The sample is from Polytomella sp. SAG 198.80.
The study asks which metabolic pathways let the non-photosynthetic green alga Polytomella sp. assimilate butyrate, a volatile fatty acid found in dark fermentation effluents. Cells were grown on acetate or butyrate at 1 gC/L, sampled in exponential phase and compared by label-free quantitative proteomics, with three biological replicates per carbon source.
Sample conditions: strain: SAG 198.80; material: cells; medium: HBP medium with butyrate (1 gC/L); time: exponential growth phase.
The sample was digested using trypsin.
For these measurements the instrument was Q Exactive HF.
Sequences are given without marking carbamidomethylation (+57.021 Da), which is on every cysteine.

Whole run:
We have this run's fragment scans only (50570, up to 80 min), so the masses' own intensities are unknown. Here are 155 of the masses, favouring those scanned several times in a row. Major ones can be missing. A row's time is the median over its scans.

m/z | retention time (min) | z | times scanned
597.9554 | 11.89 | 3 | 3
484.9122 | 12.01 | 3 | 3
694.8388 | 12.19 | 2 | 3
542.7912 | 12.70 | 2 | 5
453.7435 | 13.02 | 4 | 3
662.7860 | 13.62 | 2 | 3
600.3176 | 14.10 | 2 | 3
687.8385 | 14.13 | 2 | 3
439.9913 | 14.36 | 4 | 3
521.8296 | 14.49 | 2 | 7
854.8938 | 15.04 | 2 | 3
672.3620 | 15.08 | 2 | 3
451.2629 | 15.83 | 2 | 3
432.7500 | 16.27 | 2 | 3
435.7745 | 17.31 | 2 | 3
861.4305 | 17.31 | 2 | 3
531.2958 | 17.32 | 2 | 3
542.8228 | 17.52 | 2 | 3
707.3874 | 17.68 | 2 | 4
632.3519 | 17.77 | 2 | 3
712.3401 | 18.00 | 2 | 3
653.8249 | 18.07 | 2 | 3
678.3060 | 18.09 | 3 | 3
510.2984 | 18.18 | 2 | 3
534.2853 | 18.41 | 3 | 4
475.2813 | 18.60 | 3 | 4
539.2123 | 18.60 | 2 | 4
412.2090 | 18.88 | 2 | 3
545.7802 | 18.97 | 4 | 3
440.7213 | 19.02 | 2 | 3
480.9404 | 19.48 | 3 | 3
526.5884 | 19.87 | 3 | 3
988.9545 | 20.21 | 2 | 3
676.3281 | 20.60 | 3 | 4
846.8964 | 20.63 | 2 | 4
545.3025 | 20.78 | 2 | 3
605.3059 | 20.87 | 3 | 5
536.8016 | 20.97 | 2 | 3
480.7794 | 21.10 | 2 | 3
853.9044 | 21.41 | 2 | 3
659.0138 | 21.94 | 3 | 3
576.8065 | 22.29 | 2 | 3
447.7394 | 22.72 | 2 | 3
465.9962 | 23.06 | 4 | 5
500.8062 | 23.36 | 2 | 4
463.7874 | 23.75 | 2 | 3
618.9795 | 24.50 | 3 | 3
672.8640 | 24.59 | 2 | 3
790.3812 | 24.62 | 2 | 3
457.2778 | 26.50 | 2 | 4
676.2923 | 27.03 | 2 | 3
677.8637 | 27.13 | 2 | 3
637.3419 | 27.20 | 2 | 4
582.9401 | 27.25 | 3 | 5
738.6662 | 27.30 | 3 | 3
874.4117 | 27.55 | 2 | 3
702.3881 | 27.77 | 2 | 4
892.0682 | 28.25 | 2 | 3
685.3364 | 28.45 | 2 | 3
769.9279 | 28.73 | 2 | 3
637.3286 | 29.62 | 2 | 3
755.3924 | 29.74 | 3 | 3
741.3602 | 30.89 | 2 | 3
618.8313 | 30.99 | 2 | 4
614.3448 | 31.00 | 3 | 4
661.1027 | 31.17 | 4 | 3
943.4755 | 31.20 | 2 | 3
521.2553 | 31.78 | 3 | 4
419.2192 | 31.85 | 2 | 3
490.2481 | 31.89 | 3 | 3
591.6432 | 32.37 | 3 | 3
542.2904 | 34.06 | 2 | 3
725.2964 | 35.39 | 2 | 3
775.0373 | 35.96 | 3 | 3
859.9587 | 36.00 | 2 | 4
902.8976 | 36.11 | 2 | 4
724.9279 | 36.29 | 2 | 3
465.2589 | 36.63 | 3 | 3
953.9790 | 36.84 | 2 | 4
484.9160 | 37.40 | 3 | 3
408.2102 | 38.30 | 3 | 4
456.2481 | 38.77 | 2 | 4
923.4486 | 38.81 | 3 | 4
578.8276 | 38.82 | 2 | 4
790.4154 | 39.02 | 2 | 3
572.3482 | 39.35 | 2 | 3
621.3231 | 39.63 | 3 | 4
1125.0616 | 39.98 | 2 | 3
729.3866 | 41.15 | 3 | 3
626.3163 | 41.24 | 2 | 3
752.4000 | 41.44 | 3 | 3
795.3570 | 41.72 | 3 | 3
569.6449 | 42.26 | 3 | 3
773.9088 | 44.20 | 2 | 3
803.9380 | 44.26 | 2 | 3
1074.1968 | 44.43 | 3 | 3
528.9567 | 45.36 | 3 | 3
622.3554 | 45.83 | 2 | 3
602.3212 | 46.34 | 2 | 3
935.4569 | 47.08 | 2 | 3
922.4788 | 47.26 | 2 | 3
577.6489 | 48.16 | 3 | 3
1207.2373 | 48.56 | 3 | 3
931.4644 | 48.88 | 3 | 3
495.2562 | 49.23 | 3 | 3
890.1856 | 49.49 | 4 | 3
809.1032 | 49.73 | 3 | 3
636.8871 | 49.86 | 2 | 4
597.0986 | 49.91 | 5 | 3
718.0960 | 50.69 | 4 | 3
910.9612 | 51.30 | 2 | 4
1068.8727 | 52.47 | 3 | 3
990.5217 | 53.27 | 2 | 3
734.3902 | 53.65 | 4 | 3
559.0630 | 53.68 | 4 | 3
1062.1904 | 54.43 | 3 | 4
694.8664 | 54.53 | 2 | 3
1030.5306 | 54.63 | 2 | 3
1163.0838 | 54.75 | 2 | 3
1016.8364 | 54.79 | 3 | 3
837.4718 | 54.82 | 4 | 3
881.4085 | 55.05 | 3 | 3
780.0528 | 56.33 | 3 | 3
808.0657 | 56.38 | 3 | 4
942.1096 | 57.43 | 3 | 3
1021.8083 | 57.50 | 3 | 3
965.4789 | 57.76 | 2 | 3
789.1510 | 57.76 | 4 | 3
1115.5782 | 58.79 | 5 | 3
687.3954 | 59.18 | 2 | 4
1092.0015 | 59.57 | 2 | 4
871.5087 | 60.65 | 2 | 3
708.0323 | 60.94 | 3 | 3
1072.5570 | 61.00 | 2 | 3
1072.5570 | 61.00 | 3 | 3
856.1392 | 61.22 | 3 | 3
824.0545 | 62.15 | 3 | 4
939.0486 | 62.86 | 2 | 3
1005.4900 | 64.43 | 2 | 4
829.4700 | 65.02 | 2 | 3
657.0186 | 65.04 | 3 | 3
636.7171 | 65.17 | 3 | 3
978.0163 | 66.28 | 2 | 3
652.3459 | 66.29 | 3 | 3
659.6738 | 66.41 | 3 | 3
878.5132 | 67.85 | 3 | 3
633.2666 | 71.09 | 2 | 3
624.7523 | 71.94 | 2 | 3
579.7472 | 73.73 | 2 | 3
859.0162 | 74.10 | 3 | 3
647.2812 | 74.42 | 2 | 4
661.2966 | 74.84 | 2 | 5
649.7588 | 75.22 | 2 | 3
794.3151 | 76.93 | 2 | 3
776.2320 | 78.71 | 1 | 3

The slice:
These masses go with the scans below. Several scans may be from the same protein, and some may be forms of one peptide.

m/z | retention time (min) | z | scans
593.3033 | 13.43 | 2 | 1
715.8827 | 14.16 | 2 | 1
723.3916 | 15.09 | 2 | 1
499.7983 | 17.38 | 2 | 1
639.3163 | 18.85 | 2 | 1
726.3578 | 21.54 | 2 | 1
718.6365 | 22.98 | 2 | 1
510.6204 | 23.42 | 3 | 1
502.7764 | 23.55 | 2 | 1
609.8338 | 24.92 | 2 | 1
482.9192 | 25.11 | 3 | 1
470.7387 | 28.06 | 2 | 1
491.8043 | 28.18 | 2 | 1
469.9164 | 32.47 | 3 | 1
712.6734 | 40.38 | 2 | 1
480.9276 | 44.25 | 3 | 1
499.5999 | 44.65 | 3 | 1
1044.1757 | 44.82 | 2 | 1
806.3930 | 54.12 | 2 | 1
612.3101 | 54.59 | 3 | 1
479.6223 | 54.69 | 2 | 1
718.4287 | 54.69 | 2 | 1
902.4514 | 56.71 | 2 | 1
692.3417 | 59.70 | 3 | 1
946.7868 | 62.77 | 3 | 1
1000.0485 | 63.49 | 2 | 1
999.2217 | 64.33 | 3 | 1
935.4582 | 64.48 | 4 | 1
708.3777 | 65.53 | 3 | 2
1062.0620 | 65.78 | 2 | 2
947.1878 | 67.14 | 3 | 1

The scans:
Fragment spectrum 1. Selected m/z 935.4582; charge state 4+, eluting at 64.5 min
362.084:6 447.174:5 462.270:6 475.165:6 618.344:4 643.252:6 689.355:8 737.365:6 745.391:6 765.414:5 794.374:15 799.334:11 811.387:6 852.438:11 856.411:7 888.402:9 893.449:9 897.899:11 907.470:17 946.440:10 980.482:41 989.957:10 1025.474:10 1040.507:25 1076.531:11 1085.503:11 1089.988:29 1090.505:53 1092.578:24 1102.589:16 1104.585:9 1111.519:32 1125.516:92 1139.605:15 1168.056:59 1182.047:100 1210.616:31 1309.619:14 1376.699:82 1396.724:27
Match: REEYGYPTPSLDRDDALAEALPWLQSFGIWSR
Estimated probability: 90%
From: Amine oxidase domain-containing protein (PPAR00522_LOCUS11308, A0A7S0UXR5, Polytomella parva)
Fragment ions:
362.084 6 ?
447.174 5 ?
462.270 6 ?
475.165 6 ?
618.344 4 y5
643.252 6 ?
689.355 8 ?
737.365 6 ?
745.391 6 y12^2
765.414 5 y6
794.374 15 ?
799.334 11 ?
811.387 6 ?
852.438 11 y7
856.411 7 ?
888.402 9 ?
893.449 9 ?
897.899 11 b15^2
907.470 17 ?
946.440 10 ?
980.482 41 y8
989.957 10 b17^2
1025.474 10 b18^2
1040.507 25 ?
1076.531 11 y9-17
1085.503 11 ?
1089.988 29 b19^2
1090.505 53 ?
1092.578 24 ?
1102.589 16 ?
1104.585 9 ?
1111.519 32 ?
1125.516 92 b20^2
1139.605 15 ?
1168.056 59 ?
1182.047 100 b21^2
1210.616 31 ?
1309.619 14 ?
1376.699 82 y11
1396.724 27 ?

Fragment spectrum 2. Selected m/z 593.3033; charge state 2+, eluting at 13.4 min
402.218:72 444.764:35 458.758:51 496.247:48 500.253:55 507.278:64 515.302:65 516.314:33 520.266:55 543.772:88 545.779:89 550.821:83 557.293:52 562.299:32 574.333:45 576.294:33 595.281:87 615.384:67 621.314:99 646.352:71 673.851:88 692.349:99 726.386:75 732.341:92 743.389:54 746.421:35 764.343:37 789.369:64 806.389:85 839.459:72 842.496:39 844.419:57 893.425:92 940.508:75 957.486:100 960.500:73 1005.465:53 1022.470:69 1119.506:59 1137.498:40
Match: VEDVSVPSEPK
Estimated probability: 90%
From: THO complex subunit 2 N-terminal domain-containing protein (PPAR00522_LOCUS4678, A0A7S0UST2, Polytomella parva)
Fragment ions:
402.218 72 ?
444.764 35 ?
458.758 51 ?
496.247 48 ?
500.253 55 ?
507.278 64 ?
515.302 65 ?
516.314 33 ?
520.266 55 ?
543.772 88 y10^2
545.779 89 ?
550.821 83 ?
557.293 52 y5
562.299 32 ?
574.333 45 ?
576.294 33 ?
595.281 87 ?
615.384 67 ?
621.314 99 ?
646.352 71 ?
673.851 88 ?
692.349 99 ?
726.386 75 ?
732.341 92 ?
743.389 54 y7
746.421 35 ?
764.343 37 ?
789.369 64 ?
806.389 85 ?
839.459 72 ?
842.496 39 ?
844.419 57 ?
893.425 92 ?
940.508 75 ?
957.486 100 y9
960.500 73 ?
1005.465 53 ?
1022.470 69 ?
1119.506 59 ?
1137.498 40 ?

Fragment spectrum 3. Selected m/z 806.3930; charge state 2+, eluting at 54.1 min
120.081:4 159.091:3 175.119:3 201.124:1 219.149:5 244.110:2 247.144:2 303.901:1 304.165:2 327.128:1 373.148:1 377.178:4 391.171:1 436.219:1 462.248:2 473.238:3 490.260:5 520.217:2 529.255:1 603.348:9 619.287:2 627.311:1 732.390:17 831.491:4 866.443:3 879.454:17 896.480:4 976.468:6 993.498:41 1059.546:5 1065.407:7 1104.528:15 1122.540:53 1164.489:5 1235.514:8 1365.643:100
Match: VFGWENFELISDR
Estimated probability: 99%
From: dihydropyrimidine dehydrogenase (NADP(+)) (PPAR00522_LOCUS17979, A0A7S0VCA2, Polytomella parva)
Fragment ions:
120.081 4 Imm-F
159.091 3 Imm-W
175.119 3 y1
201.124 1 internal IS
219.149 5 a2
244.110 2 internal GW
247.144 2 b2
303.901 1 ?
304.165 2 b3
327.128 1 ?
373.148 1 internal GWE
377.178 4 y3
391.171 1 ?
436.219 1 ?
462.248 2 ?
473.238 3 y4-17
490.260 5 y4
520.217 2 internal FGWE
529.255 1 ?
603.348 9 y5
619.287 2 b5
627.311 1 ?
732.390 17 y6
831.491 4 ?
866.443 3 ?
879.454 17 y7
896.480 4 ?
976.468 6 y8-17
993.498 41 y8
1059.546 5 ?
1065.407 7 ?
1104.528 15 ?
1122.540 53 ?
1164.489 5 ?
1235.514 8 ?
1365.643 100 y11

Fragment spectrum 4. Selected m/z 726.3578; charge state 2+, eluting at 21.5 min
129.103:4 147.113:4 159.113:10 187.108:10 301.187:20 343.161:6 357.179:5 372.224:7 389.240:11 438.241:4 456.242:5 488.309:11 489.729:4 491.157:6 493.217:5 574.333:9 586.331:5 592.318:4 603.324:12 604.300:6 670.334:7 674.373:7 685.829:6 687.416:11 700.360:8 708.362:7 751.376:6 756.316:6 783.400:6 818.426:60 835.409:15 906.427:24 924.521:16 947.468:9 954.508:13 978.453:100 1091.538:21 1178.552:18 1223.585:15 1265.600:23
Match: SVSSLCGSADVLEK
Estimated probability: 99%
From: anthranilate phosphoribosyltransferase (PPAR00522_LOCUS7589, A0A7S0UT03, Polytomella parva)
Fragment ions:
129.103 4 y1-18
147.113 4 y1
159.113 10 a2
187.108 10 b2
301.187 20 ?
343.161 6 b4-18
357.179 5 ?
372.224 7 ?
389.240 11 y3
438.241 4 ?
456.242 5 b5-18
488.309 11 y4
489.729 4 y9^2
491.157 6 ?
493.217 5 ?
574.333 9 ?
586.331 5 ?
592.318 4 ?
603.324 12 ?
604.300 6 ?
670.334 7 ?
674.373 7 y6
685.829 6 ?
687.416 11 ?
700.360 8 ?
708.362 7 ?
751.376 6 ?
756.316 6 ?
783.400 6 ?
818.426 60 y8
835.409 15 ?
906.427 24 ?
924.521 16 ?
947.468 9 ?
954.508 13 ?
978.453 100 y9
1091.538 21 y10
1178.552 18 ?
1223.585 15 ?
1265.600 23 y12

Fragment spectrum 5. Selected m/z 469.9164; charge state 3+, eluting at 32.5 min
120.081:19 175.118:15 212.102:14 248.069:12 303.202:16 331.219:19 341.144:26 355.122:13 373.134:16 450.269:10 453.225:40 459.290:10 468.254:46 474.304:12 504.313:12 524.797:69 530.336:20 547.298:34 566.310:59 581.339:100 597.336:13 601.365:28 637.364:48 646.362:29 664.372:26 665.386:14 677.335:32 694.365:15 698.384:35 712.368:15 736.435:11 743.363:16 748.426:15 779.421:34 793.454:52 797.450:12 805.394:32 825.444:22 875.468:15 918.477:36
Match: NKDGTINVLMFR
Estimated probability: 90%
From: Uncharacterized protein (PPAR00522_LOCUS7803, A0A7S0UTY2, Polytomella parva)
Fragment ions:
120.081 19 Imm-F
175.118 15 y1
212.102 14 ?
248.069 12 ?
303.202 16 ?
331.219 19 ?
341.144 26 b3-17
355.122 13 ?
373.134 16 ?
450.269 10 ?
453.225 40 y3
459.290 10 ?
468.254 46 ?
474.304 12 ?
504.313 12 ?
524.797 69 ?
530.336 20 ?
547.298 34 ?
566.310 59 y4
581.339 100 ?
597.336 13 ?
601.365 28 ?
637.364 48 ?
646.362 29 ?
664.372 26 ?
665.386 14 y5
677.335 32 ?
694.365 15 ?
698.384 35 ?
712.368 15 ?
736.435 11 ?
743.363 16 b7
748.426 15 ?
779.421 34 y6
793.454 52 ?
797.450 12 ?
805.394 32 ?
825.444 22 ?
875.468 15 y7-17
918.477 36 ?

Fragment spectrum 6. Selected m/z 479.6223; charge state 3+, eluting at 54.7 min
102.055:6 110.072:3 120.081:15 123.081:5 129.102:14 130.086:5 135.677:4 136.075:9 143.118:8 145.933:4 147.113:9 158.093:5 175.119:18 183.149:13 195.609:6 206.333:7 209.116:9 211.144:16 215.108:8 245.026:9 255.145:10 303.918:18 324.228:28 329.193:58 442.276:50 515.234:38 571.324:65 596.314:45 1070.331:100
Match: LPIIVSLEELGPR picked at isotope +1
Estimated probability: 99%
From: Clp ATPase C-terminal domain-containing protein (PPAR00522_LOCUS21883, A0A7S0VM34, Polytomella parva)
Fragment ions:
102.055 6 Imm-E
110.072 3 ?
120.081 15 ?
123.081 5 ?
129.102 14 ?
130.086 5 ?
135.677 4 ?
136.075 9 ?
143.118 8 ?
145.933 4 ?
147.113 9 ?
158.093 5 y1-17
175.119 18 y1
183.149 13 a2
195.609 6 ?
206.333 7 ?
209.116 9 ?
211.144 16 b2
215.108 8 ?
245.026 9 ?
255.145 10 y2-17
303.918 18 ?
324.228 28 b3
329.193 58 y3
442.276 50 y4
515.234 38 ?
571.324 65 y5
596.314 45 ?
1070.331 100 ?

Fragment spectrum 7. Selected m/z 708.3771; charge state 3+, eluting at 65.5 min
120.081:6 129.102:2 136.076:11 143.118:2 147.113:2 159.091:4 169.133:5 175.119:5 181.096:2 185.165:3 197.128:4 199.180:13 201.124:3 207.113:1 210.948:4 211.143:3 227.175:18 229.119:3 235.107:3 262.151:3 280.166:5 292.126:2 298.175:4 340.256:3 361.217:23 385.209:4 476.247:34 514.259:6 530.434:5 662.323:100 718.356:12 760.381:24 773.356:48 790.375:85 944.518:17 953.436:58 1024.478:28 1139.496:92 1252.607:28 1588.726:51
Match: LLLPVTSFLDAYQWDVSR
Estimated probability: 99%
From: Uncharacterized protein (PPAR00522_LOCUS7803, A0A7S0UTY2, Polytomella parva)
Fragment ions:
120.081 6 Imm-F
129.102 2 ?
136.076 11 Imm-Y
143.118 2 ?
147.113 2 ?
159.091 4 Imm-W
169.133 5 internal PV-28
175.119 5 y1
181.096 2 ?
185.165 3 ?
197.128 4 internal PV
199.180 13 a2
201.124 3 internal VT
207.113 1 internal SF-28
210.948 4 ?
211.143 3 internal LP
227.175 18 b2
229.119 3 internal LD
235.107 3 internal SF
262.151 3 y2
280.166 5 internal PVT-18
292.126 2 internal YQ
298.175 4 internal PVT
340.256 3 b3
361.217 23 y3
385.209 4 internal PVTS
476.247 34 y4
514.259 6 ?
530.434 5 ?
662.323 100 y5
718.356 12 ?
760.381 24 ?
773.356 48 y6-17
790.375 85 y6
944.518 17 ?
953.436 58 y7
1024.478 28 y8
1139.496 92 y9
1252.607 28 y10
1588.726 51 ?

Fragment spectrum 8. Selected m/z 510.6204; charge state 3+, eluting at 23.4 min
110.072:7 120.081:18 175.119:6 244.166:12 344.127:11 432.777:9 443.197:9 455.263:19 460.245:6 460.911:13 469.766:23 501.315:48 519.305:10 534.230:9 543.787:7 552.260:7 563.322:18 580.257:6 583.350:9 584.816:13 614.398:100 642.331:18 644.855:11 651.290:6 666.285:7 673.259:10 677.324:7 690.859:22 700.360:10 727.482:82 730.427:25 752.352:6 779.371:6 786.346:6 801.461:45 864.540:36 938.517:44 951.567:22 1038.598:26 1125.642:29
Match: LQYSSSHIIGVGIR
Estimated probability: 99%
From: Amine oxidase domain-containing protein (PPAR00522_LOCUS11308, A0A7S0UXR5, Polytomella parva)
Fragment ions:
110.072 7 Imm-H
120.081 18 ?
175.119 6 y1
244.166 12 ?
344.127 11 ?
432.777 9 y8^2
443.197 9 ?
455.263 19 ?
460.245 6 ?
460.911 13 ?
469.766 23 ?
501.315 48 y5
519.305 10 ?
534.230 9 ?
543.787 7 b10^2
552.260 7 ?
563.322 18 y11^2
580.257 6 ?
583.350 9 ?
584.816 13 ?
614.398 100 y6
642.331 18 ?
644.855 11 y12^2
651.290 6 ?
666.285 7 ?
673.259 10 ?
677.324 7 ?
690.859 22 ?
700.360 10 y13-17^2
727.482 82 y7
730.427 25 ?
752.352 6 ?
779.371 6 ?
786.346 6 b7-17
801.461 45 ?
864.540 36 y8
938.517 44 ?
951.567 22 y9
1038.598 26 y10
1125.642 29 y11
Further peaks fit a co-eluting peptide: FPDMVHAFKPNPK [z=3] - 244.166 = y2, 455.263 = y4, 730.427 = y6, 801.461 = y7, 938.517 = y8

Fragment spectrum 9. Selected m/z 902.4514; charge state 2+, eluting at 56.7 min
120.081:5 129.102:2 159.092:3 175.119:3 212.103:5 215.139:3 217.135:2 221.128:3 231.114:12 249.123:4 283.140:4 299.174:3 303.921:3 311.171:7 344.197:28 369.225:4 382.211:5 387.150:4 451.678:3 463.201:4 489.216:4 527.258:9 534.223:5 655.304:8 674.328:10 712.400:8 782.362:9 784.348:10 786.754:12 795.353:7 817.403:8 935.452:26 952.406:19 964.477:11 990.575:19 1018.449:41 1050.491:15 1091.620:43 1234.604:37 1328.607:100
Match: FTLLPNVSFEYDVMK picked at isotope +1
Estimated probability: 80%
Other contenders: anything else 20%
From: Uncharacterized protein (PPAR00522_LOCUS7803, A0A7S0UTY2, Polytomella parva), if the peptide is right
Fragment ions:
120.081 5 Imm-F
129.102 2 y1-18
159.092 3 ?
175.119 3 ?
212.103 5 internal PN
215.139 3 internal TL
217.135 2 ?
221.128 3 a2
231.114 12 b2-18
249.123 4 b2
283.140 4 ?
299.174 3 ?
303.921 3 ?
311.171 7 internal PNV
344.197 28 b3-18
369.225 4 ?
382.211 5 ?
387.150 4 ?
451.678 3 ?
463.201 4 ?
489.216 4 ?
527.258 9 ?
534.223 5 ?
655.304 8 y5
674.328 10 ?
712.400 8 ?
782.362 9 ?
784.348 10 y6
786.754 12 ?
795.353 7 ?
817.403 8 ?
935.452 26 ?
952.406 19 ?
964.477 11 ?
990.575 19 ?
1018.449 41 y8
1050.491 15 ?
1091.620 43 ?
1234.604 37 ?
1328.607 100 y11

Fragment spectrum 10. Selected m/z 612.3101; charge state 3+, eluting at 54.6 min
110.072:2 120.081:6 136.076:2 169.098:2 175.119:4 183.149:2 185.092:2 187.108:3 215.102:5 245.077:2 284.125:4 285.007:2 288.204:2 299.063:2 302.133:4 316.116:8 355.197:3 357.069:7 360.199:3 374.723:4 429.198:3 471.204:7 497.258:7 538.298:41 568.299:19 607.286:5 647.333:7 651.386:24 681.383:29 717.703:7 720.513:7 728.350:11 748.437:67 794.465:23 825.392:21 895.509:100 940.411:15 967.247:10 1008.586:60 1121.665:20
Match: DPSGLHAFDFPLSYLR
Estimated probability: 99%
From: GRAM domain-containing protein (PPAR00522_LOCUS7185, A0A7S0YDN0, Polytomella parva)
Fragment ions:
110.072 2 Imm-H
120.081 6 Imm-F
136.076 2 Imm-Y
169.098 2 ?
175.119 4 y1
183.149 2 ?
185.092 2 a2
187.108 3 ?
215.102 5 ?
245.077 2 ?
284.125 4 ?
285.007 2 ?
288.204 2 y2
299.063 2 ?
302.133 4 ?
316.116 8 ?
355.197 3 internal PSGL
357.069 7 ?
360.199 3 ?
374.723 4 y6^2
429.198 3 ?
471.204 7 ?
497.258 7 y8-17^2
538.298 41 y4
568.299 19 ?
607.286 5 b6
647.333 7 ?
651.386 24 y5
681.383 29 ?
717.703 7 ?
720.513 7 ?
728.350 11 ?
748.437 67 y6
794.465 23 ?
825.392 21 b8
895.509 100 y7
940.411 15 b9
967.247 10 ?
1008.586 60 ?
1121.665 20 ?
Further peaks fit a co-eluting peptide: VDSVDEALLTLLAHNAR [z=3] - 215.102 = b2, 302.133 = b3, 360.199 = y3, 568.299 = y5, 681.383 = y6, 794.465 = y7

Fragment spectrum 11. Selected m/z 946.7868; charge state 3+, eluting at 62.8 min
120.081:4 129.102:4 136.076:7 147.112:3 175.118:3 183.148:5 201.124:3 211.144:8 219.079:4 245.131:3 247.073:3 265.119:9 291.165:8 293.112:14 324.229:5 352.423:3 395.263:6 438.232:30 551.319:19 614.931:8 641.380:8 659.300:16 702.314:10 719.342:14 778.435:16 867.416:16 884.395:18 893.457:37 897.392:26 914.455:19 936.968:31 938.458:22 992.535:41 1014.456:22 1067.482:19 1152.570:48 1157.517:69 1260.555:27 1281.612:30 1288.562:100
Match: YEVANQDHSLMLGVECVDNILFGSK
Estimated probability: 99%
From: Amine oxidase domain-containing protein (PPAR00522_LOCUS11308, A0A7S0UXR5, Polytomella parva)
Fragment ions:
120.081 4 Imm-F
129.102 4 y1-18
136.076 7 Imm-Y
147.112 3 y1
175.118 3 ?
183.148 5 ?
201.124 3 internal SL
211.144 8 ?
219.079 4 ?
245.131 3 internal LM
247.073 3 ?
265.119 9 a2
291.165 8 y3
293.112 14 b2
324.229 5 ?
352.423 3 ?
395.263 6 ?
438.232 30 y4
551.319 19 y5
614.931 8 ?
641.380 8 ?
659.300 16 ?
702.314 10 ?
719.342 14 y13^2
778.435 16 y7
867.416 16 ?
884.395 18 ?
893.457 37 y8
897.392 26 ?
914.455 19 ?
936.968 31 ?
938.458 22 ?
992.535 41 y9
1014.456 22 ?
1067.482 19 ?
1152.570 48 y10
1157.517 69 b10
1260.555 27 a11
1281.612 30 y11
1288.562 100 b11

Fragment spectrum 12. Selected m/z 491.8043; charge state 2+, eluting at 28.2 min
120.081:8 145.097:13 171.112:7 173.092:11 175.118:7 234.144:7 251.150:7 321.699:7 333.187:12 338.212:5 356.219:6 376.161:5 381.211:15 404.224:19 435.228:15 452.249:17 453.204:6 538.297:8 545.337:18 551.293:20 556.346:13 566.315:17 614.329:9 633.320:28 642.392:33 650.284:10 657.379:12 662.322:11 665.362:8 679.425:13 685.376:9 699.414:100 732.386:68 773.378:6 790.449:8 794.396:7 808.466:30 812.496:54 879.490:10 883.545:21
Match: EALLPALQK
Estimated probability: 35%
Other contenders: anything else 65%
From: tRNA pseudouridine synthase (PPAR00522_LOCUS16660, A0A7S0YM97, Polytomella parva), if the peptide is right
Fragment ions:
120.081 8 ?
145.097 13 ?
171.112 7 ?
173.092 11 a2
175.118 7 ?
234.144 7 ?
251.150 7 ?
321.699 7 ?
333.187 12 ?
338.212 5 ?
356.219 6 ?
376.161 5 ?
381.211 15 ?
404.224 19 ?
435.228 15 ?
452.249 17 ?
453.204 6 ?
538.297 8 ?
545.337 18 ?
551.293 20 ?
556.346 13 y5
566.315 17 ?
614.329 9 ?
633.320 28 ?
642.392 33 ?
650.284 10 ?
657.379 12 ?
662.322 11 ?
665.362 8 ?
679.425 13 ?
685.376 9 ?
699.414 100 ?
732.386 68 ?
773.378 6 ?
790.449 8 ?
794.396 7 ?
808.466 30 ?
812.496 54 ?
879.490 10 ?
883.545 21 ?

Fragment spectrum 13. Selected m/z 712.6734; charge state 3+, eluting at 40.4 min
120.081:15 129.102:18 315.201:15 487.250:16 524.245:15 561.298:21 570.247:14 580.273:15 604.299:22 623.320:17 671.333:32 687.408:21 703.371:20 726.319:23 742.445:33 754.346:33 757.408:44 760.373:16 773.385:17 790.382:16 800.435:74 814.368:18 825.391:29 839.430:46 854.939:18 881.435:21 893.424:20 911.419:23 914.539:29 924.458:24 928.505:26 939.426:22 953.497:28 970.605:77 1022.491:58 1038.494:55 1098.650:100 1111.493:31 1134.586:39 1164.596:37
Match: ALMGFNPEDIDSSPVVNNSK picked at isotope +2
Estimated probability: 35%
Other contenders: ALMGFN(deam)PEDIDSSPVVNNSK picked at isotope +1 25%; anything else 40%
Deamidation and a 13C precursor both add about 1 Da.
From: ABC transporter domain-containing protein (PPAR00522_LOCUS5800, A0A7S0UQV4, Polytomella parva), if the peptide is right
Fragment ions (best match):
120.081 15 Imm-F
129.102 18 y1-18
315.201 15 ?
487.250 16 ?
524.245 15 ?
561.298 21 y5
570.247 14 ?
580.273 15 ?
604.299 22 ?
623.320 17 ?
671.333 32 ?
687.408 21 ?
703.371 20 ?
726.319 23 ?
742.445 33 ?
754.346 33 ?
757.408 44 y7
760.373 16 ?
773.385 17 ?
790.382 16 ?
800.435 74 ?
814.368 18 ?
825.391 29 ?
839.430 46 ?
854.939 18 ?
881.435 21 y16^2
893.424 20 ?
911.419 23 ?
914.539 29 ?
924.458 24 ?
928.505 26 ?
939.426 22 ?
953.497 28 ?
970.605 77 ?
1022.491 58 ?
1038.494 55 ?
1098.650 100 ?
1111.493 31 ?
1134.586 39 ?
1164.596 37 ?

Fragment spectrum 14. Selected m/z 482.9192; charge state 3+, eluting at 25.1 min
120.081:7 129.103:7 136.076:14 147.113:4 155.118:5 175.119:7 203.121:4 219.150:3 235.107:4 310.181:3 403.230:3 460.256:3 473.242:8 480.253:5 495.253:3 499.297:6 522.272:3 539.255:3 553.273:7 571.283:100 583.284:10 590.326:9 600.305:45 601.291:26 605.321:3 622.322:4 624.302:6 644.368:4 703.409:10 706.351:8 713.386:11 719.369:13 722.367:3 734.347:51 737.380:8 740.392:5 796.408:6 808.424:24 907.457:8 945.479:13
Match: VMSIAHAIEANYK
Estimated probability: 99%
From: dihydropyrimidine dehydrogenase (NADP(+)) (PPAR00522_LOCUS17979, A0A7S0VCA2, Polytomella parva)
Fragment ions:
120.081 7 ?
129.103 7 y1-18
136.076 14 Imm-Y
147.113 4 y1
155.118 5 ?
175.119 7 ?
203.121 4 a2
219.150 3 ?
235.107 4 ?
310.181 3 y2
403.230 3 b8-18^2
460.256 3 ?
473.242 8 y8^2
480.253 5 ?
495.253 3 y4
499.297 6 ?
522.272 3 ?
539.255 3 ?
553.273 7 ?
571.283 100 ?
583.284 10 ?
590.326 9 ?
600.305 45 y11-17^2
601.291 26 ?
605.321 3 ?
622.322 4 ?
624.302 6 y5
644.368 4 ?
703.409 10 ?
706.351 8 ?
713.386 11 ?
719.369 13 y6-18
722.367 3 ?
734.347 51 ?
737.380 8 y6
740.392 5 ?
796.408 6 ?
808.424 24 y7
907.457 8 ?
945.479 13 y8

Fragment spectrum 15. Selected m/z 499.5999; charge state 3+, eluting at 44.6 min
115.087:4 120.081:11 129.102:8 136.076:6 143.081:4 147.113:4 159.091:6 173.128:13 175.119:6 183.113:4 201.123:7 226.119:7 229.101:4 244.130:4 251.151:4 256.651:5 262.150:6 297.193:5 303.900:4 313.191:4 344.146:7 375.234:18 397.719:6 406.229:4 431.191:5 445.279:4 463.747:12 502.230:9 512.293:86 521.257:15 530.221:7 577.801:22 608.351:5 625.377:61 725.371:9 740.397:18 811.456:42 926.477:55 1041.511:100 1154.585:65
Match: AATVLDDWIHLSR
Estimated probability: 99%
From: anthranilate phosphoribosyltransferase (PPAR00522_LOCUS7589, A0A7S0UT03, Polytomella parva)
Fragment ions:
115.087 4 a2
120.081 11 ?
129.102 8 ?
136.076 6 ?
143.081 4 b2
147.113 4 ?
159.091 6 Imm-W
173.128 13 internal TV-28
175.119 6 y1
183.113 4 internal TV-18
201.123 7 internal TV
226.119 7 b3-18
229.101 4 ?
244.130 4 b3
251.151 4 internal IH
256.651 5 y4^2
262.150 6 y2
297.193 5 ?
303.900 4 ?
313.191 4 y5^2
344.146 7 internal LDD
375.234 18 y3
397.719 6 y6-17^2
406.229 4 y6^2
431.191 5 ?
445.279 4 ?
463.747 12 y7^2
502.230 9 ?
512.293 86 y4
521.257 15 y8^2
530.221 7 internal LDDW
577.801 22 y9^2
608.351 5 y5-17
625.377 61 y5
725.371 9 ?
740.397 18 ?
811.456 42 y6
926.477 55 y7
1041.511 100 y8
1154.585 65 y9

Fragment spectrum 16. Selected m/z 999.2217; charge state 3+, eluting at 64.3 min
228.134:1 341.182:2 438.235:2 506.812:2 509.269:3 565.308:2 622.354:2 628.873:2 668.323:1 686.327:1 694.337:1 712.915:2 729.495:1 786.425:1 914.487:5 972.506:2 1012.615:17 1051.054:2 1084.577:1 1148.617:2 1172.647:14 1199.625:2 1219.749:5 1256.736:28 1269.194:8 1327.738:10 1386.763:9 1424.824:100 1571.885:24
Match: (ac)-AINPALVTTGTTELFPAPFPGESILLKR
Estimated probability: 90%
From: GRAM domain-containing protein (PPAR00522_LOCUS7185, A0A7S0YDN0, Polytomella parva)
Fragment ions:
228.134 1 internal IN
341.182 2 b3
438.235 2 b4
506.812 2 y9^2
509.269 3 b5
565.308 2 ?
622.354 2 b6
628.873 2 y11^2
668.323 1 ?
686.327 1 ?
694.337 1 ?
712.915 2 y13^2
729.495 1 y6
786.425 1 ?
914.487 5 ?
972.506 2 ?
1012.615 17 y9
1051.054 2 ?
1084.577 1 ?
1148.617 2 ?
1172.647 14 ?
1199.625 2 ?
1219.749 5 ?
1256.736 28 y11
1269.194 8 ?
1327.738 10 ?
1386.763 9 ?
1424.824 100 y13
1571.885 24 y14

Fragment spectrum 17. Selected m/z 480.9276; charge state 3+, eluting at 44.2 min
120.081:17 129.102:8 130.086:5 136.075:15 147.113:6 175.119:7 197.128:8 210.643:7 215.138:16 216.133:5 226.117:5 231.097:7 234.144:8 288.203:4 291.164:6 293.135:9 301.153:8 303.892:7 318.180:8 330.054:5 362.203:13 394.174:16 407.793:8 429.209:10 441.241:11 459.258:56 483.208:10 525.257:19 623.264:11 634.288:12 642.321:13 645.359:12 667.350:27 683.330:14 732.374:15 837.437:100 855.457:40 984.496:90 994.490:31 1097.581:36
Match: ELTLNQPDVVNAK
Estimated probability: 90%
From: Amine oxidase domain-containing protein (PPAR00522_LOCUS11308, A0A7S0UXR5, Polytomella parva)
Fragment ions:
120.081 17 ?
129.102 8 y1-18
130.086 5 y1-17
136.075 15 ?
147.113 6 y1
175.119 7 ?
197.128 8 ?
210.643 7 ?
215.138 16 a2
216.133 5 y4^2
226.117 5 ?
231.097 7 ?
234.144 8 ?
288.203 4 ?
291.164 6 ?
293.135 9 ?
301.153 8 ?
303.892 7 ?
318.180 8 ?
330.054 5 ?
362.203 13 ?
394.174 16 ?
407.793 8 ?
429.209 10 ?
441.241 11 ?
459.258 56 ?
483.208 10 ?
525.257 19 ?
623.264 11 ?
634.288 12 ?
642.321 13 ?
645.359 12 y6
667.350 27 ?
683.330 14 ?
732.374 15 ?
837.437 100 ?
855.457 40 ?
984.496 90 y9
994.490 31 ?
1097.581 36 y10

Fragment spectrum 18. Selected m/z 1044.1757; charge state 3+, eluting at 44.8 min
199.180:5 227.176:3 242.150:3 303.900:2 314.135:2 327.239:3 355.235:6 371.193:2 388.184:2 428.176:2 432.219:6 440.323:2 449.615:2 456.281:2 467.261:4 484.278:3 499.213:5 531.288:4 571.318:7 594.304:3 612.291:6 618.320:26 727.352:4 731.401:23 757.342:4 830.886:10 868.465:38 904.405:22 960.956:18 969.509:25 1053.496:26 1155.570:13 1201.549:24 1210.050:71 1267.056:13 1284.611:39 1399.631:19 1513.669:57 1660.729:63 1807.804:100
Match: LIAGLENPTDGQIFFNDEDATHLSVQER picked at isotope +1
Estimated probability: 95%
From: ABC transporter domain-containing protein (PPAR00522_LOCUS5800, A0A7S0UQV4, Polytomella parva)
Fragment ions:
199.180 5 a2
227.176 3 b2
242.150 3 internal QI
303.900 2 ?
314.135 2 internal PTD
327.239 3 a4
355.235 6 b4
371.193 2 internal AGLE
388.184 2 ?
428.176 2 internal NPTD
432.219 6 y3
440.323 2 ?
449.615 2 ?
456.281 2 ?
467.261 4 ?
484.278 3 ?
499.213 5 internal PTDGQ
531.288 4 y4
571.318 7 ?
594.304 3 ?
612.291 6 ?
618.320 26 y5
727.352 4 ?
731.401 23 y6
757.342 4 y13^2
830.886 10 y14^2
868.465 38 y7
904.405 22 y15^2
960.956 18 y16^2
969.509 25 y8
1053.496 26 y18^2
1155.570 13 y10
1201.549 24 y21-17^2
1210.050 71 y21^2
1267.056 13 ?
1284.611 39 y11
1399.631 19 y12
1513.669 57 y13
1660.729 63 y14
1807.804 100 y15

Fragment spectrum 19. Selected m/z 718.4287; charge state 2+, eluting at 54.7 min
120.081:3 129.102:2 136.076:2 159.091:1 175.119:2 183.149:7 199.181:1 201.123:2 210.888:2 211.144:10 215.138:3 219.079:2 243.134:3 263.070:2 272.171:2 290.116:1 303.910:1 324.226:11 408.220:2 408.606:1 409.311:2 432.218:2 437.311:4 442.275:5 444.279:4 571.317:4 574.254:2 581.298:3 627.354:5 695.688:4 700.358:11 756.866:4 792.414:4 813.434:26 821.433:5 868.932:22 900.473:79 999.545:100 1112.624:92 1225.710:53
Match: LPIIVSLEELGPR
Estimated probability: 99%
From: Clp ATPase C-terminal domain-containing protein (PPAR00522_LOCUS21883, A0A7S0VM34, Polytomella parva)
Fragment ions:
120.081 3 ?
129.102 2 ?
136.076 2 ?
159.091 1 ?
175.119 2 y1
183.149 7 a2
199.181 1 ?
201.123 2 internal SL
210.888 2 ?
211.144 10 b2
215.138 3 internal LE-28
219.079 2 ?
243.134 3 internal LE
263.070 2 ?
272.171 2 y2
290.116 1 ?
303.910 1 ?
324.226 11 b3
408.220 2 ?
408.606 1 ?
409.311 2 ?
432.218 2 ?
437.311 4 b4
442.275 5 y4
444.279 4 ?
571.317 4 y5
574.254 2 ?
581.298 3 ?
627.354 5 ?
695.688 4 ?
700.358 11 y6
756.866 4 ?
792.414 4 ?
813.434 26 y7
821.433 5 ?
868.932 22 ?
900.473 79 y8
999.545 100 y9
1112.624 92 y10
1225.710 53 y11

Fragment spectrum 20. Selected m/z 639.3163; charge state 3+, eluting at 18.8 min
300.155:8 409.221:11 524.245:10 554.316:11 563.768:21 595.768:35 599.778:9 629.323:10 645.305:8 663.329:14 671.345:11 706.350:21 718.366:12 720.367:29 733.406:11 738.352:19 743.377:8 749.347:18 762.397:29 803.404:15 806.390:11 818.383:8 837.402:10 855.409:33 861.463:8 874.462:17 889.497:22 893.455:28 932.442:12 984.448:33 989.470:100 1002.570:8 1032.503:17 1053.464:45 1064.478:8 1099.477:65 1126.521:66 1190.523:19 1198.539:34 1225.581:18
Match: AGVNVSVVHGEM(ox)PVDAYR
Estimated probability: 90%
From: coproporphyrinogen oxidase (A6XGX0, Polytomella parva)
Fragment ions:
300.155 8 ?
409.221 11 y3
524.245 10 y4
554.316 11 ?
563.768 21 y10-64^2
595.768 35 y10^2
599.778 9 ?
629.323 10 ?
645.305 8 y11^2
663.329 14 ?
671.345 11 ?
706.350 21 y13-64^2
718.366 12 ?
720.367 29 y6
733.406 11 ?
738.352 19 y13^2
743.377 8 ?
749.347 18 ?
762.397 29 ?
803.404 15 y7-64
806.390 11 ?
818.383 8 ?
837.402 10 ?
855.409 33 ?
861.463 8 ?
874.462 17 ?
889.497 22 ?
893.455 28 ?
932.442 12 y8-64
984.448 33 ?
989.470 100 y9-64
1002.570 8 ?
1032.503 17 b11-17
1053.464 45 y9
1064.478 8 ?
1099.477 65 ?
1126.521 66 y10-64
1190.523 19 y10
1198.539 34 ?
1225.581 18 ?

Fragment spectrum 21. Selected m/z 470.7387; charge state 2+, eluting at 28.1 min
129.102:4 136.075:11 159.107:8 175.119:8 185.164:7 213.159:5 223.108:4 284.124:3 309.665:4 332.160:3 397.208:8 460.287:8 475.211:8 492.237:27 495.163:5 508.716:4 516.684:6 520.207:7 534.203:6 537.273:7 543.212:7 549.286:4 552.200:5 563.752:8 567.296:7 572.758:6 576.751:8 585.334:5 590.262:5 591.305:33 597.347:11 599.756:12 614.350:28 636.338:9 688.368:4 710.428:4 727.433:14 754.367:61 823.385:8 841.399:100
Match: VSYVWMR
Estimated probability: 99%
From: Amine oxidase domain-containing protein (PPAR00522_LOCUS11308, A0A7S0UXR5, Polytomella parva)
Fragment ions:
129.102 4 ?
136.075 11 Imm-Y
159.107 8 ?
175.119 8 y1
185.164 7 ?
213.159 5 ?
223.108 4 ?
284.124 3 ?
309.665 4 ?
332.160 3 b3-18
397.208 8 ?
460.287 8 ?
475.211 8 y3-17
492.237 27 y3
495.163 5 ?
508.716 4 ?
516.684 6 ?
520.207 7 ?
534.203 6 ?
537.273 7 ?
543.212 7 ?
549.286 4 ?
552.200 5 ?
563.752 8 ?
567.296 7 ?
572.758 6 ?
576.751 8 ?
585.334 5 ?
590.262 5 ?
591.305 33 y4
597.347 11 ?
599.756 12 ?
614.350 28 ?
636.338 9 ?
688.368 4 ?
710.428 4 ?
727.433 14 ?
754.367 61 y5
823.385 8 y6-18
841.399 100 y6

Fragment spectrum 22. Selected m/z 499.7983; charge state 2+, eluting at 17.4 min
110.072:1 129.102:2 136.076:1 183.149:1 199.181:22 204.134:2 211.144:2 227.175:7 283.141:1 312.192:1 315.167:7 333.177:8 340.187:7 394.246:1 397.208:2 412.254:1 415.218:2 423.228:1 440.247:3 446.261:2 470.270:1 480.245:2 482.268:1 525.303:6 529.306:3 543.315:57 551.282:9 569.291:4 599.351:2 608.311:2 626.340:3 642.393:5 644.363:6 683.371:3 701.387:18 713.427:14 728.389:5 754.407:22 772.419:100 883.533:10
Match: IIAGSLEPAK
Estimated probability: 60%
Other contenders: anything else 40%
From: Uncharacterized protein (PPAR00522_LOCUS21872, A0A7S0VQY7, Polytomella parva), if the peptide is right
Fragment ions:
110.072 1 ?
129.102 2 y1-18
136.076 1 ?
183.149 1 ?
199.181 22 a2
204.134 2 ?
211.144 2 ?
227.175 7 b2
283.141 1 ?
312.192 1 ?
315.167 7 ?
333.177 8 ?
340.187 7 internal LEP
394.246 1 ?
397.208 2 ?
412.254 1 ?
415.218 2 ?
423.228 1 ?
440.247 3 ?
446.261 2 ?
470.270 1 ?
480.245 2 ?
482.268 1 ?
525.303 6 ?
529.306 3 ?
543.315 57 ?
551.282 9 ?
569.291 4 ?
599.351 2 ?
608.311 2 ?
626.340 3 y6-18
642.393 5 ?
644.363 6 y6
683.371 3 y7-18
701.387 18 y7
713.427 14 ?
728.389 5 ?
754.407 22 y8-18
772.419 100 y8
883.533 10 ?

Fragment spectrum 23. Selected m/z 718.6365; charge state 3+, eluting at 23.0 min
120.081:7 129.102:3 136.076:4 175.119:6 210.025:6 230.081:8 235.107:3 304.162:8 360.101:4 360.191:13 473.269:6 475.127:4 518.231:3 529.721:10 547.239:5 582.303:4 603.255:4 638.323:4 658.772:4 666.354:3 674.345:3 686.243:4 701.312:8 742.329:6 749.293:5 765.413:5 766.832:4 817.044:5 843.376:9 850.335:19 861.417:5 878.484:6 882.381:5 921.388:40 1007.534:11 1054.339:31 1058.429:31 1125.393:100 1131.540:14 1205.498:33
Match: FDDDEVVEFHATSDQDER
Estimated probability: 90%
From: ABC transporter domain-containing protein (PPAR00522_LOCUS5800, A0A7S0UQV4, Polytomella parva)
Fragment ions:
120.081 7 Imm-F
129.102 3 ?
136.076 4 ?
175.119 6 y1
210.025 6 ?
230.081 8 ?
235.107 3 a2
304.162 8 y2
360.101 4 internal DDE
360.191 13 ?
473.269 6 ?
475.127 4 internal DDDE
518.231 3 ?
529.721 10 y9^2
547.239 5 y4
582.303 4 ?
603.255 4 y10^2
638.323 4 ?
658.772 4 y11-18^2
666.354 3 ?
674.345 3 ?
686.243 4 ?
701.312 8 ?
742.329 6 ?
749.293 5 y6
765.413 5 ?
766.832 4 y13^2
817.044 5 ?
843.376 9 ?
850.335 19 y7
861.417 5 ?
878.484 6 ?
882.381 5 ?
921.388 40 y8
1007.534 11 ?
1054.339 31 ?
1058.429 31 y9
1125.393 100 ?
1131.540 14 ?
1205.498 33 y10

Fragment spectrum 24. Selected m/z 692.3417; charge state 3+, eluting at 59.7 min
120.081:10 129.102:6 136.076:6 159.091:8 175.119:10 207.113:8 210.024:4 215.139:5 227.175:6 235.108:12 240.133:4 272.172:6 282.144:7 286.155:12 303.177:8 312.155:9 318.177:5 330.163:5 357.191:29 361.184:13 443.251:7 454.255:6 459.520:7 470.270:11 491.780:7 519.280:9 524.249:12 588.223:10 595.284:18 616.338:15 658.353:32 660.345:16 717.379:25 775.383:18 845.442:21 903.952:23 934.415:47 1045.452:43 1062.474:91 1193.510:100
Match: VWAIPTTLMQCNWLGER
Estimated probability: 99%
From: Amine oxidase domain-containing protein (PPAR00522_LOCUS11308, A0A7S0UXR5, Polytomella parva)
Fragment ions:
120.081 10 ?
129.102 6 ?
136.076 6 ?
159.091 8 Imm-W
175.119 10 y1
207.113 8 ?
210.024 4 ?
215.139 5 internal TL
227.175 6 ?
235.108 12 ?
240.133 4 ?
272.172 6 ?
282.144 7 ?
286.155 12 b2
303.177 8 ?
312.155 9 ?
318.177 5 ?
330.163 5 ?
357.191 29 b3
361.184 13 y3
443.251 7 ?
454.255 6 ?
459.520 7 ?
470.270 11 b4
491.780 7 ?
519.280 9 ?
524.249 12 ?
588.223 10 ?
595.284 18 ?
616.338 15 ?
658.353 32 ?
660.345 16 y5
717.379 25 ?
775.383 18 ?
845.442 21 ?
903.952 23 ?
934.415 47 y7
1045.452 43 y8-17
1062.474 91 y8
1193.510 100 y9

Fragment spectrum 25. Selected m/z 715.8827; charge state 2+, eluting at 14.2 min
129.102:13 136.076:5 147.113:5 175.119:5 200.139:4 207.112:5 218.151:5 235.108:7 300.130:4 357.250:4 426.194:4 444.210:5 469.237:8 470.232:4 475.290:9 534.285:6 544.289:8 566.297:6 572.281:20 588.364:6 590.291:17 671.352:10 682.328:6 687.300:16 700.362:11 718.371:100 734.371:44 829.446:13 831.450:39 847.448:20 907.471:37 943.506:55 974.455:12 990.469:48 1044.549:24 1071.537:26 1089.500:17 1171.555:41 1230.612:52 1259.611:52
Match: AKGETPEEISGLAK picked at isotope +1
Estimated probability: 99%
From: anthranilate phosphoribosyltransferase (PPAR00522_LOCUS7589, A0A7S0UT03, Polytomella parva)
Fragment ions:
129.102 13 y1-18
136.076 5 ?
147.113 5 y1
175.119 5 ?
200.139 4 b2
207.112 5 ?
218.151 5 y2
235.108 7 ?
300.130 4 ?
357.250 4 ?
426.194 4 ?
444.210 5 ?
469.237 8 b5-18
470.232 4 b5-17
475.290 9 y5
534.285 6 ?
544.289 8 ?
566.297 6 b6-18
572.281 20 ?
588.364 6 y6
590.291 17 ?
671.352 10 y13-17^2
682.328 6 ?
687.300 16 ?
700.362 11 ?
718.371 100 ?
734.371 44 ?
829.446 13 y8-17
831.450 39 ?
847.448 20 ?
907.471 37 ?
943.506 55 y9
974.455 12 ?
990.469 48 ?
1044.549 24 y10
1071.537 26 ?
1089.500 17 ?
1171.555 41 ?
1230.612 52 y12
1259.611 52 ?

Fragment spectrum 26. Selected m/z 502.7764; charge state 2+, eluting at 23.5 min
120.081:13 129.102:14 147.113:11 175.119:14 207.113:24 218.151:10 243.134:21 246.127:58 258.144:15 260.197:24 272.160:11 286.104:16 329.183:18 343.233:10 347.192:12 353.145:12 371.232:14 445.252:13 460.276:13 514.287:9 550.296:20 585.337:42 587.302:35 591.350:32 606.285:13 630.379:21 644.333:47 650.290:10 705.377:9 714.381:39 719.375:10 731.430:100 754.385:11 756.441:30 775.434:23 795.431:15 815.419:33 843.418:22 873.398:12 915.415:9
Match: CLTGLIEAK
Estimated probability: 99%
From: Amine oxidase domain-containing protein (PPAR00522_LOCUS11308, A0A7S0UXR5, Polytomella parva)
Fragment ions:
120.081 13 ?
129.102 14 y1-18
147.113 11 y1
175.119 14 ?
207.113 24 ?
218.151 10 y2
243.134 21 ?
246.127 58 a2
258.144 15 ?
260.197 24 ?
272.160 11 internal LTG
286.104 16 ?
329.183 18 y3-18
343.233 10 ?
347.192 12 y3
353.145 12 ?
371.232 14 ?
445.252 13 ?
460.276 13 y4
514.287 9 ?
550.296 20 ?
585.337 42 ?
587.302 35 ?
591.350 32 ?
606.285 13 ?
630.379 21 y6
644.333 47 ?
650.290 10 ?
705.377 9 ?
714.381 39 ?
719.375 10 ?
731.430 100 y7
754.385 11 ?
756.441 30 ?
775.434 23 ?
795.431 15 ?
815.419 33 ?
843.418 22 ?
873.398 12 ?
915.415 9 ?

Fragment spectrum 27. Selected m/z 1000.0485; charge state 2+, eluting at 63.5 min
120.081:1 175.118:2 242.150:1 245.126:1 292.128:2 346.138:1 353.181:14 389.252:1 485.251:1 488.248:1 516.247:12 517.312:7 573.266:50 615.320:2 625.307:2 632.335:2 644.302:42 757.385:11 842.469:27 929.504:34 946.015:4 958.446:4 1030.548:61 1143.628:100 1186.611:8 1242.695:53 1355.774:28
Match: (pyro)-QIQYGALVLTSPLDQTLR
Estimated probability: 99%
From: Amine oxidase domain-containing protein (PPAR00522_LOCUS11308, A0A7S0UXR5, Polytomella parva)
Fragment ions:
120.081 1 ?
175.118 2 y1
242.150 1 internal IQ
245.126 1 ?
292.128 2 internal QY
346.138 1 ?
353.181 14 b3
389.252 1 y3
485.251 1 ?
488.248 1 a4
516.247 12 b4
517.312 7 y4
573.266 50 b5
615.320 2 ?
625.307 2 ?
632.335 2 y5
644.302 42 b6
757.385 11 b7
842.469 27 y7
929.504 34 y8
946.015 4 ?
958.446 4 ?
1030.548 61 y9
1143.628 100 y10
1186.611 8 ?
1242.695 53 y11
1355.774 28 y12

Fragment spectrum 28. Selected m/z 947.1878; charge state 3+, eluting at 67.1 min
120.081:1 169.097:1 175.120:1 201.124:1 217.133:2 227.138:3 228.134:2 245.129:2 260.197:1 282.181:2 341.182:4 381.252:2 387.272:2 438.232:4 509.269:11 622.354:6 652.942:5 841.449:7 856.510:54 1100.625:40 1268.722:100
Against scan 16, the neutral mass is about 156.10 Da lighter. The peaks in common include that scan's b3, b4, b5 and b6. Shifted by that mass: scan 16's y9 to 856.510 (y8 here), y11 to 1100.625 (y10 here), y13 to 1268.722 (y12 here).
Match: (ac)-AINPALVTTGTTELFPAPFPGESILLK
Estimated probability: 90%
From: GRAM domain-containing protein (PPAR00522_LOCUS7185, A0A7S0YDN0, Polytomella parva)
Fragment ions:
120.081 1 Imm-F
169.097 1 internal PA
175.120 1 ?
201.124 1 internal VT
217.133 2 internal FP-28
227.138 3 b2
228.134 2 internal IN
245.129 2 internal FP
260.197 1 y2
282.181 2 internal PAL
341.182 4 b3
381.252 2 ?
387.272 2 ?
438.232 4 b4
509.269 11 b5
622.354 6 b6
652.942 5 ?
841.449 7 ?
856.510 54 y8
1100.625 40 y10
1268.722 100 y12

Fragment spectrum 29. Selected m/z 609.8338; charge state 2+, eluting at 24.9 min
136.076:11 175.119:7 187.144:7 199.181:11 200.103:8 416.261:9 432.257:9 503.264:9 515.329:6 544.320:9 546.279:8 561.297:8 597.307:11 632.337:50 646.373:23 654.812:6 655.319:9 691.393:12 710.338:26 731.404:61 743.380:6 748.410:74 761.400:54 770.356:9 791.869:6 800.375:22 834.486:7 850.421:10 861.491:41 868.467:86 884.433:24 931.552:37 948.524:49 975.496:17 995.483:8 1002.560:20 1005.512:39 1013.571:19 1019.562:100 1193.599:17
Match: AQASIGFGNVVR
Estimated probability: 99%
From: Clp ATPase C-terminal domain-containing protein (PPAR00522_LOCUS21883, A0A7S0VM34, Polytomella parva)
Fragment ions:
136.076 11 ?
175.119 7 y1
187.144 7 ?
199.181 11 ?
200.103 8 b2
416.261 9 ?
432.257 9 ?
503.264 9 ?
515.329 6 ?
544.320 9 y5
546.279 8 ?
561.297 8 ?
597.307 11 ?
632.337 50 ?
646.373 23 ?
654.812 6 ?
655.319 9 ?
691.393 12 y6
710.338 26 ?
731.404 61 ?
743.380 6 ?
748.410 74 y7
761.400 54 ?
770.356 9 ?
791.869 6 ?
800.375 22 ?
834.486 7 ?
850.421 10 ?
861.491 41 y8
868.467 86 ?
884.433 24 ?
931.552 37 ?
948.524 49 y9
975.496 17 ?
995.483 8 ?
1002.560 20 ?
1005.512 39 ?
1013.571 19 ?
1019.562 100 y10
1193.599 17 ?

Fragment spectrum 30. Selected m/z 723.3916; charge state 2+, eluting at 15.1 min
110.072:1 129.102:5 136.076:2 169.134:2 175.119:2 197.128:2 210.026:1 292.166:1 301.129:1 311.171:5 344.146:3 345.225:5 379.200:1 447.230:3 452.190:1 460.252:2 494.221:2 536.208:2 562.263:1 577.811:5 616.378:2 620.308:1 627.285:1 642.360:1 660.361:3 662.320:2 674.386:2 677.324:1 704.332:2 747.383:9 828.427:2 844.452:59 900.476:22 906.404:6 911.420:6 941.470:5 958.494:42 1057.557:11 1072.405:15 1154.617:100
Match: YKPVNPSTVDLGR
Estimated probability: 99%
From: Amine oxidase domain-containing protein (PPAR00522_LOCUS11308, A0A7S0UXR5, Polytomella parva)
Fragment ions:
110.072 1 ?
129.102 5 ?
136.076 2 Imm-Y
169.134 2 internal PV-28
175.119 2 y1
197.128 2 internal PV
210.026 1 ?
292.166 1 b2
301.129 1 ?
311.171 5 internal PVN
344.146 3 ?
345.225 5 y3
379.200 1 ?
447.230 3 ?
452.190 1 ?
460.252 2 y4
494.221 2 ?
536.208 2 ?
562.263 1 ?
577.811 5 y11^2
616.378 2 ?
620.308 1 ?
627.285 1 ?
642.360 1 y6-18
660.361 3 y6
662.320 2 ?
674.386 2 ?
677.324 1 ?
704.332 2 ?
747.383 9 ?
828.427 2 ?
844.452 59 y8
900.476 22 ?
906.404 6 ?
911.420 6 ?
941.470 5 y9-17
958.494 42 y9
1057.557 11 y10
1072.405 15 ?
1154.617 100 y11

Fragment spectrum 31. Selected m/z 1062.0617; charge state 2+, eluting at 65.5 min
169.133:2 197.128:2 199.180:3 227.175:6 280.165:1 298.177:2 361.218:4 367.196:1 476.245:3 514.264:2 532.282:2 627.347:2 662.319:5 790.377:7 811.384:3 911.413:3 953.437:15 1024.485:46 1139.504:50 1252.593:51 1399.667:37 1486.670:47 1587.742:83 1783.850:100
Same neutral mass as scan 7, at another charge and at about the same time. The peaks in common include that scan's y3, y4, y5, y6, y7, y8, y9 and y10.
Match: LLLPVTSFLDAYQWDVSR
Estimated probability: 99%
From: Uncharacterized protein (PPAR00522_LOCUS7803, A0A7S0UTY2, Polytomella parva)
Fragment ions:
169.133 2 internal PV-28
197.128 2 internal PV
199.180 3 a2
227.175 6 b2
280.165 1 internal PVT-18
298.177 2 internal PVT
361.218 4 y3
367.196 1 ?
476.245 3 y4
514.264 2 ?
532.282 2 ?
627.347 2 ?
662.319 5 y5
790.377 7 y6
811.384 3 ?
911.413 3 ?
953.437 15 y7
1024.485 46 y8
1139.504 50 y9
1252.593 51 y10
1399.667 37 y11
1486.670 47 y12
1587.742 83 y13
1783.850 100 y15

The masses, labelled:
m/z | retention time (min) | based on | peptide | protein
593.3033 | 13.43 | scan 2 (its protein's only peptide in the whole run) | VEDVSVPSEPK | THO complex subunit 2 N-terminal domain-containing protein (A0A7S0UST2) (rests on one peptide)
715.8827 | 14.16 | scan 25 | AKGETPEEISGLAK picked at isotope +1 | anthranilate phosphoribosyltransferase (A0A7S0UT03)
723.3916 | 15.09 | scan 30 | YKPVNPSTVDLGR | Amine oxidase domain-containing protein (A0A7S0UXR5)
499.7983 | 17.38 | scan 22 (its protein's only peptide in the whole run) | IIAGSLEPAK (uncertain) | Uncharacterized protein (A0A7S0VQY7), if the peptide is right (rests on one peptide)
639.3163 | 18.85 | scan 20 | AGVNVSVVHGEM(ox)PVDAYR | coproporphyrinogen oxidase (A6XGX0)
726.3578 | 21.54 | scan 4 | SVSSLCGSADVLEK | anthranilate phosphoribosyltransferase (A0A7S0UT03)
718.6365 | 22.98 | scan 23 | FDDDEVVEFHATSDQDER | ABC transporter domain-containing protein (A0A7S0UQV4)
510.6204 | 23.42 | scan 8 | LQYSSSHIIGVGIR | Amine oxidase domain-containing protein (A0A7S0UXR5)
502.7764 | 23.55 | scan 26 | CLTGLIEAK | Amine oxidase domain-containing protein (A0A7S0UXR5)
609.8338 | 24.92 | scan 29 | AQASIGFGNVVR | Clp ATPase C-terminal domain-containing protein (A0A7S0VM34)
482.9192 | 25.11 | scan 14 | VMSIAHAIEANYK | dihydropyrimidine dehydrogenase (NADP(+)) (A0A7S0VCA2)
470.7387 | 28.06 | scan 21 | VSYVWMR | Amine oxidase domain-containing protein (A0A7S0UXR5)
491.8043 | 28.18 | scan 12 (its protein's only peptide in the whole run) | EALLPALQK (only a guess) | tRNA pseudouridine synthase (A0A7S0YM97), if the peptide is right (rests on one peptide)
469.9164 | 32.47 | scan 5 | NKDGTINVLMFR | Uncharacterized protein (A0A7S0UTY2)
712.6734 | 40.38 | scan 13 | ALMGFNPEDIDSSPVVNNSK picked at isotope +2 (only a guess) | ABC transporter domain-containing protein (A0A7S0UQV4), if the peptide is right
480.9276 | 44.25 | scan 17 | ELTLNQPDVVNAK | Amine oxidase domain-containing protein (A0A7S0UXR5)
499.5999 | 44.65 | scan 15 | AATVLDDWIHLSR | anthranilate phosphoribosyltransferase (A0A7S0UT03)
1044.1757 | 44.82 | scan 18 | LIAGLENPTDGQIFFNDEDATHLSVQER picked at isotope +1 | ABC transporter domain-containing protein (A0A7S0UQV4)
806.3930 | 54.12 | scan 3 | VFGWENFELISDR | dihydropyrimidine dehydrogenase (NADP(+)) (A0A7S0VCA2)
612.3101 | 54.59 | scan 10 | DPSGLHAFDFPLSYLR | GRAM domain-containing protein (A0A7S0YDN0)
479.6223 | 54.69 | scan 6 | LPIIVSLEELGPR picked at isotope +1 | Clp ATPase C-terminal domain-containing protein (A0A7S0VM34)
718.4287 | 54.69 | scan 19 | LPIIVSLEELGPR | Clp ATPase C-terminal domain-containing protein (A0A7S0VM34)
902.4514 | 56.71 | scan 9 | FTLLPNVSFEYDVMK picked at isotope +1 (uncertain) | Uncharacterized protein (A0A7S0UTY2), if the peptide is right
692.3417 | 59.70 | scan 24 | VWAIPTTLMQCNWLGER | Amine oxidase domain-containing protein (A0A7S0UXR5)
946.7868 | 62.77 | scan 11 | YEVANQDHSLMLGVECVDNILFGSK | Amine oxidase domain-containing protein (A0A7S0UXR5)
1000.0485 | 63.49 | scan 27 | (pyro)-QIQYGALVLTSPLDQTLR | Amine oxidase domain-containing protein (A0A7S0UXR5)
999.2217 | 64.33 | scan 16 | (ac)-AINPALVTTGTTELFPAPFPGESILLKR | GRAM domain-containing protein (A0A7S0YDN0)
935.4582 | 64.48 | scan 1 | REEYGYPTPSLDRDDALAEALPWLQSFGIWSR | Amine oxidase domain-containing protein (A0A7S0UXR5)
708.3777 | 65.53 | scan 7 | LLLPVTSFLDAYQWDVSR | Uncharacterized protein (A0A7S0UTY2)
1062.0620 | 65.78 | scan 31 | LLLPVTSFLDAYQWDVSR | Uncharacterized protein (A0A7S0UTY2)
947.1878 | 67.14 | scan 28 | (ac)-AINPALVTTGTTELFPAPFPGESILLK | GRAM domain-containing protein (A0A7S0YDN0)

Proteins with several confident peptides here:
- Scans 1, 8, 11, 17, 21, 24, 26, 27 and 30: 9 peptides of Amine oxidase domain-containing protein (PPAR00522_LOCUS11308, A0A7S0UXR5, Polytomella parva). These scans cover residues 89-95, 118-126, 163-179, 254-271, 282-295, 370-382, 416-447 and 455-492 of its 508 residues.
- Scans 3 and 14: 2 peptides of dihydropyrimidine dehydrogenase (NADP(+)) (PPAR00522_LOCUS17979, A0A7S0VCA2, Polytomella parva). These scans cover residues 117-129 and 290-302 of its 420 residues.
- Scans 4, 15 and 25: 3 peptides of anthranilate phosphoribosyltransferase (PPAR00522_LOCUS7589, A0A7S0UT03, Polytomella parva). These scans cover residues 96-109, 162-175 and 372-384 of its 395 residues.
- Scans 5, 7 and 31: 2 peptides of Uncharacterized protein (PPAR00522_LOCUS7803, A0A7S0UTY2, Polytomella parva). These scans cover residues 73-90 and 263-274 of its 555 residues. Scan 9 may belong here too.
- Scans 6, 19 and 29: 2 peptides of Clp ATPase C-terminal domain-containing protein (PPAR00522_LOCUS21883, A0A7S0VM34, Polytomella parva). These scans cover residues 545-556 and 659-671 of its 797 residues.
- Scans 10, 16 and 28: 3 peptides of GRAM domain-containing protein (PPAR00522_LOCUS7185, A0A7S0YDN0, Polytomella parva). These scans cover residues 2-29 and 67-82 of its 159 residues.
- Scans 18 and 23: 2 peptides of ABC transporter domain-containing protein (PPAR00522_LOCUS5800, A0A7S0UQV4, Polytomella parva). These scans cover residues 139-166 and 394-411 of its 506 residues. Scan 13 may belong here too.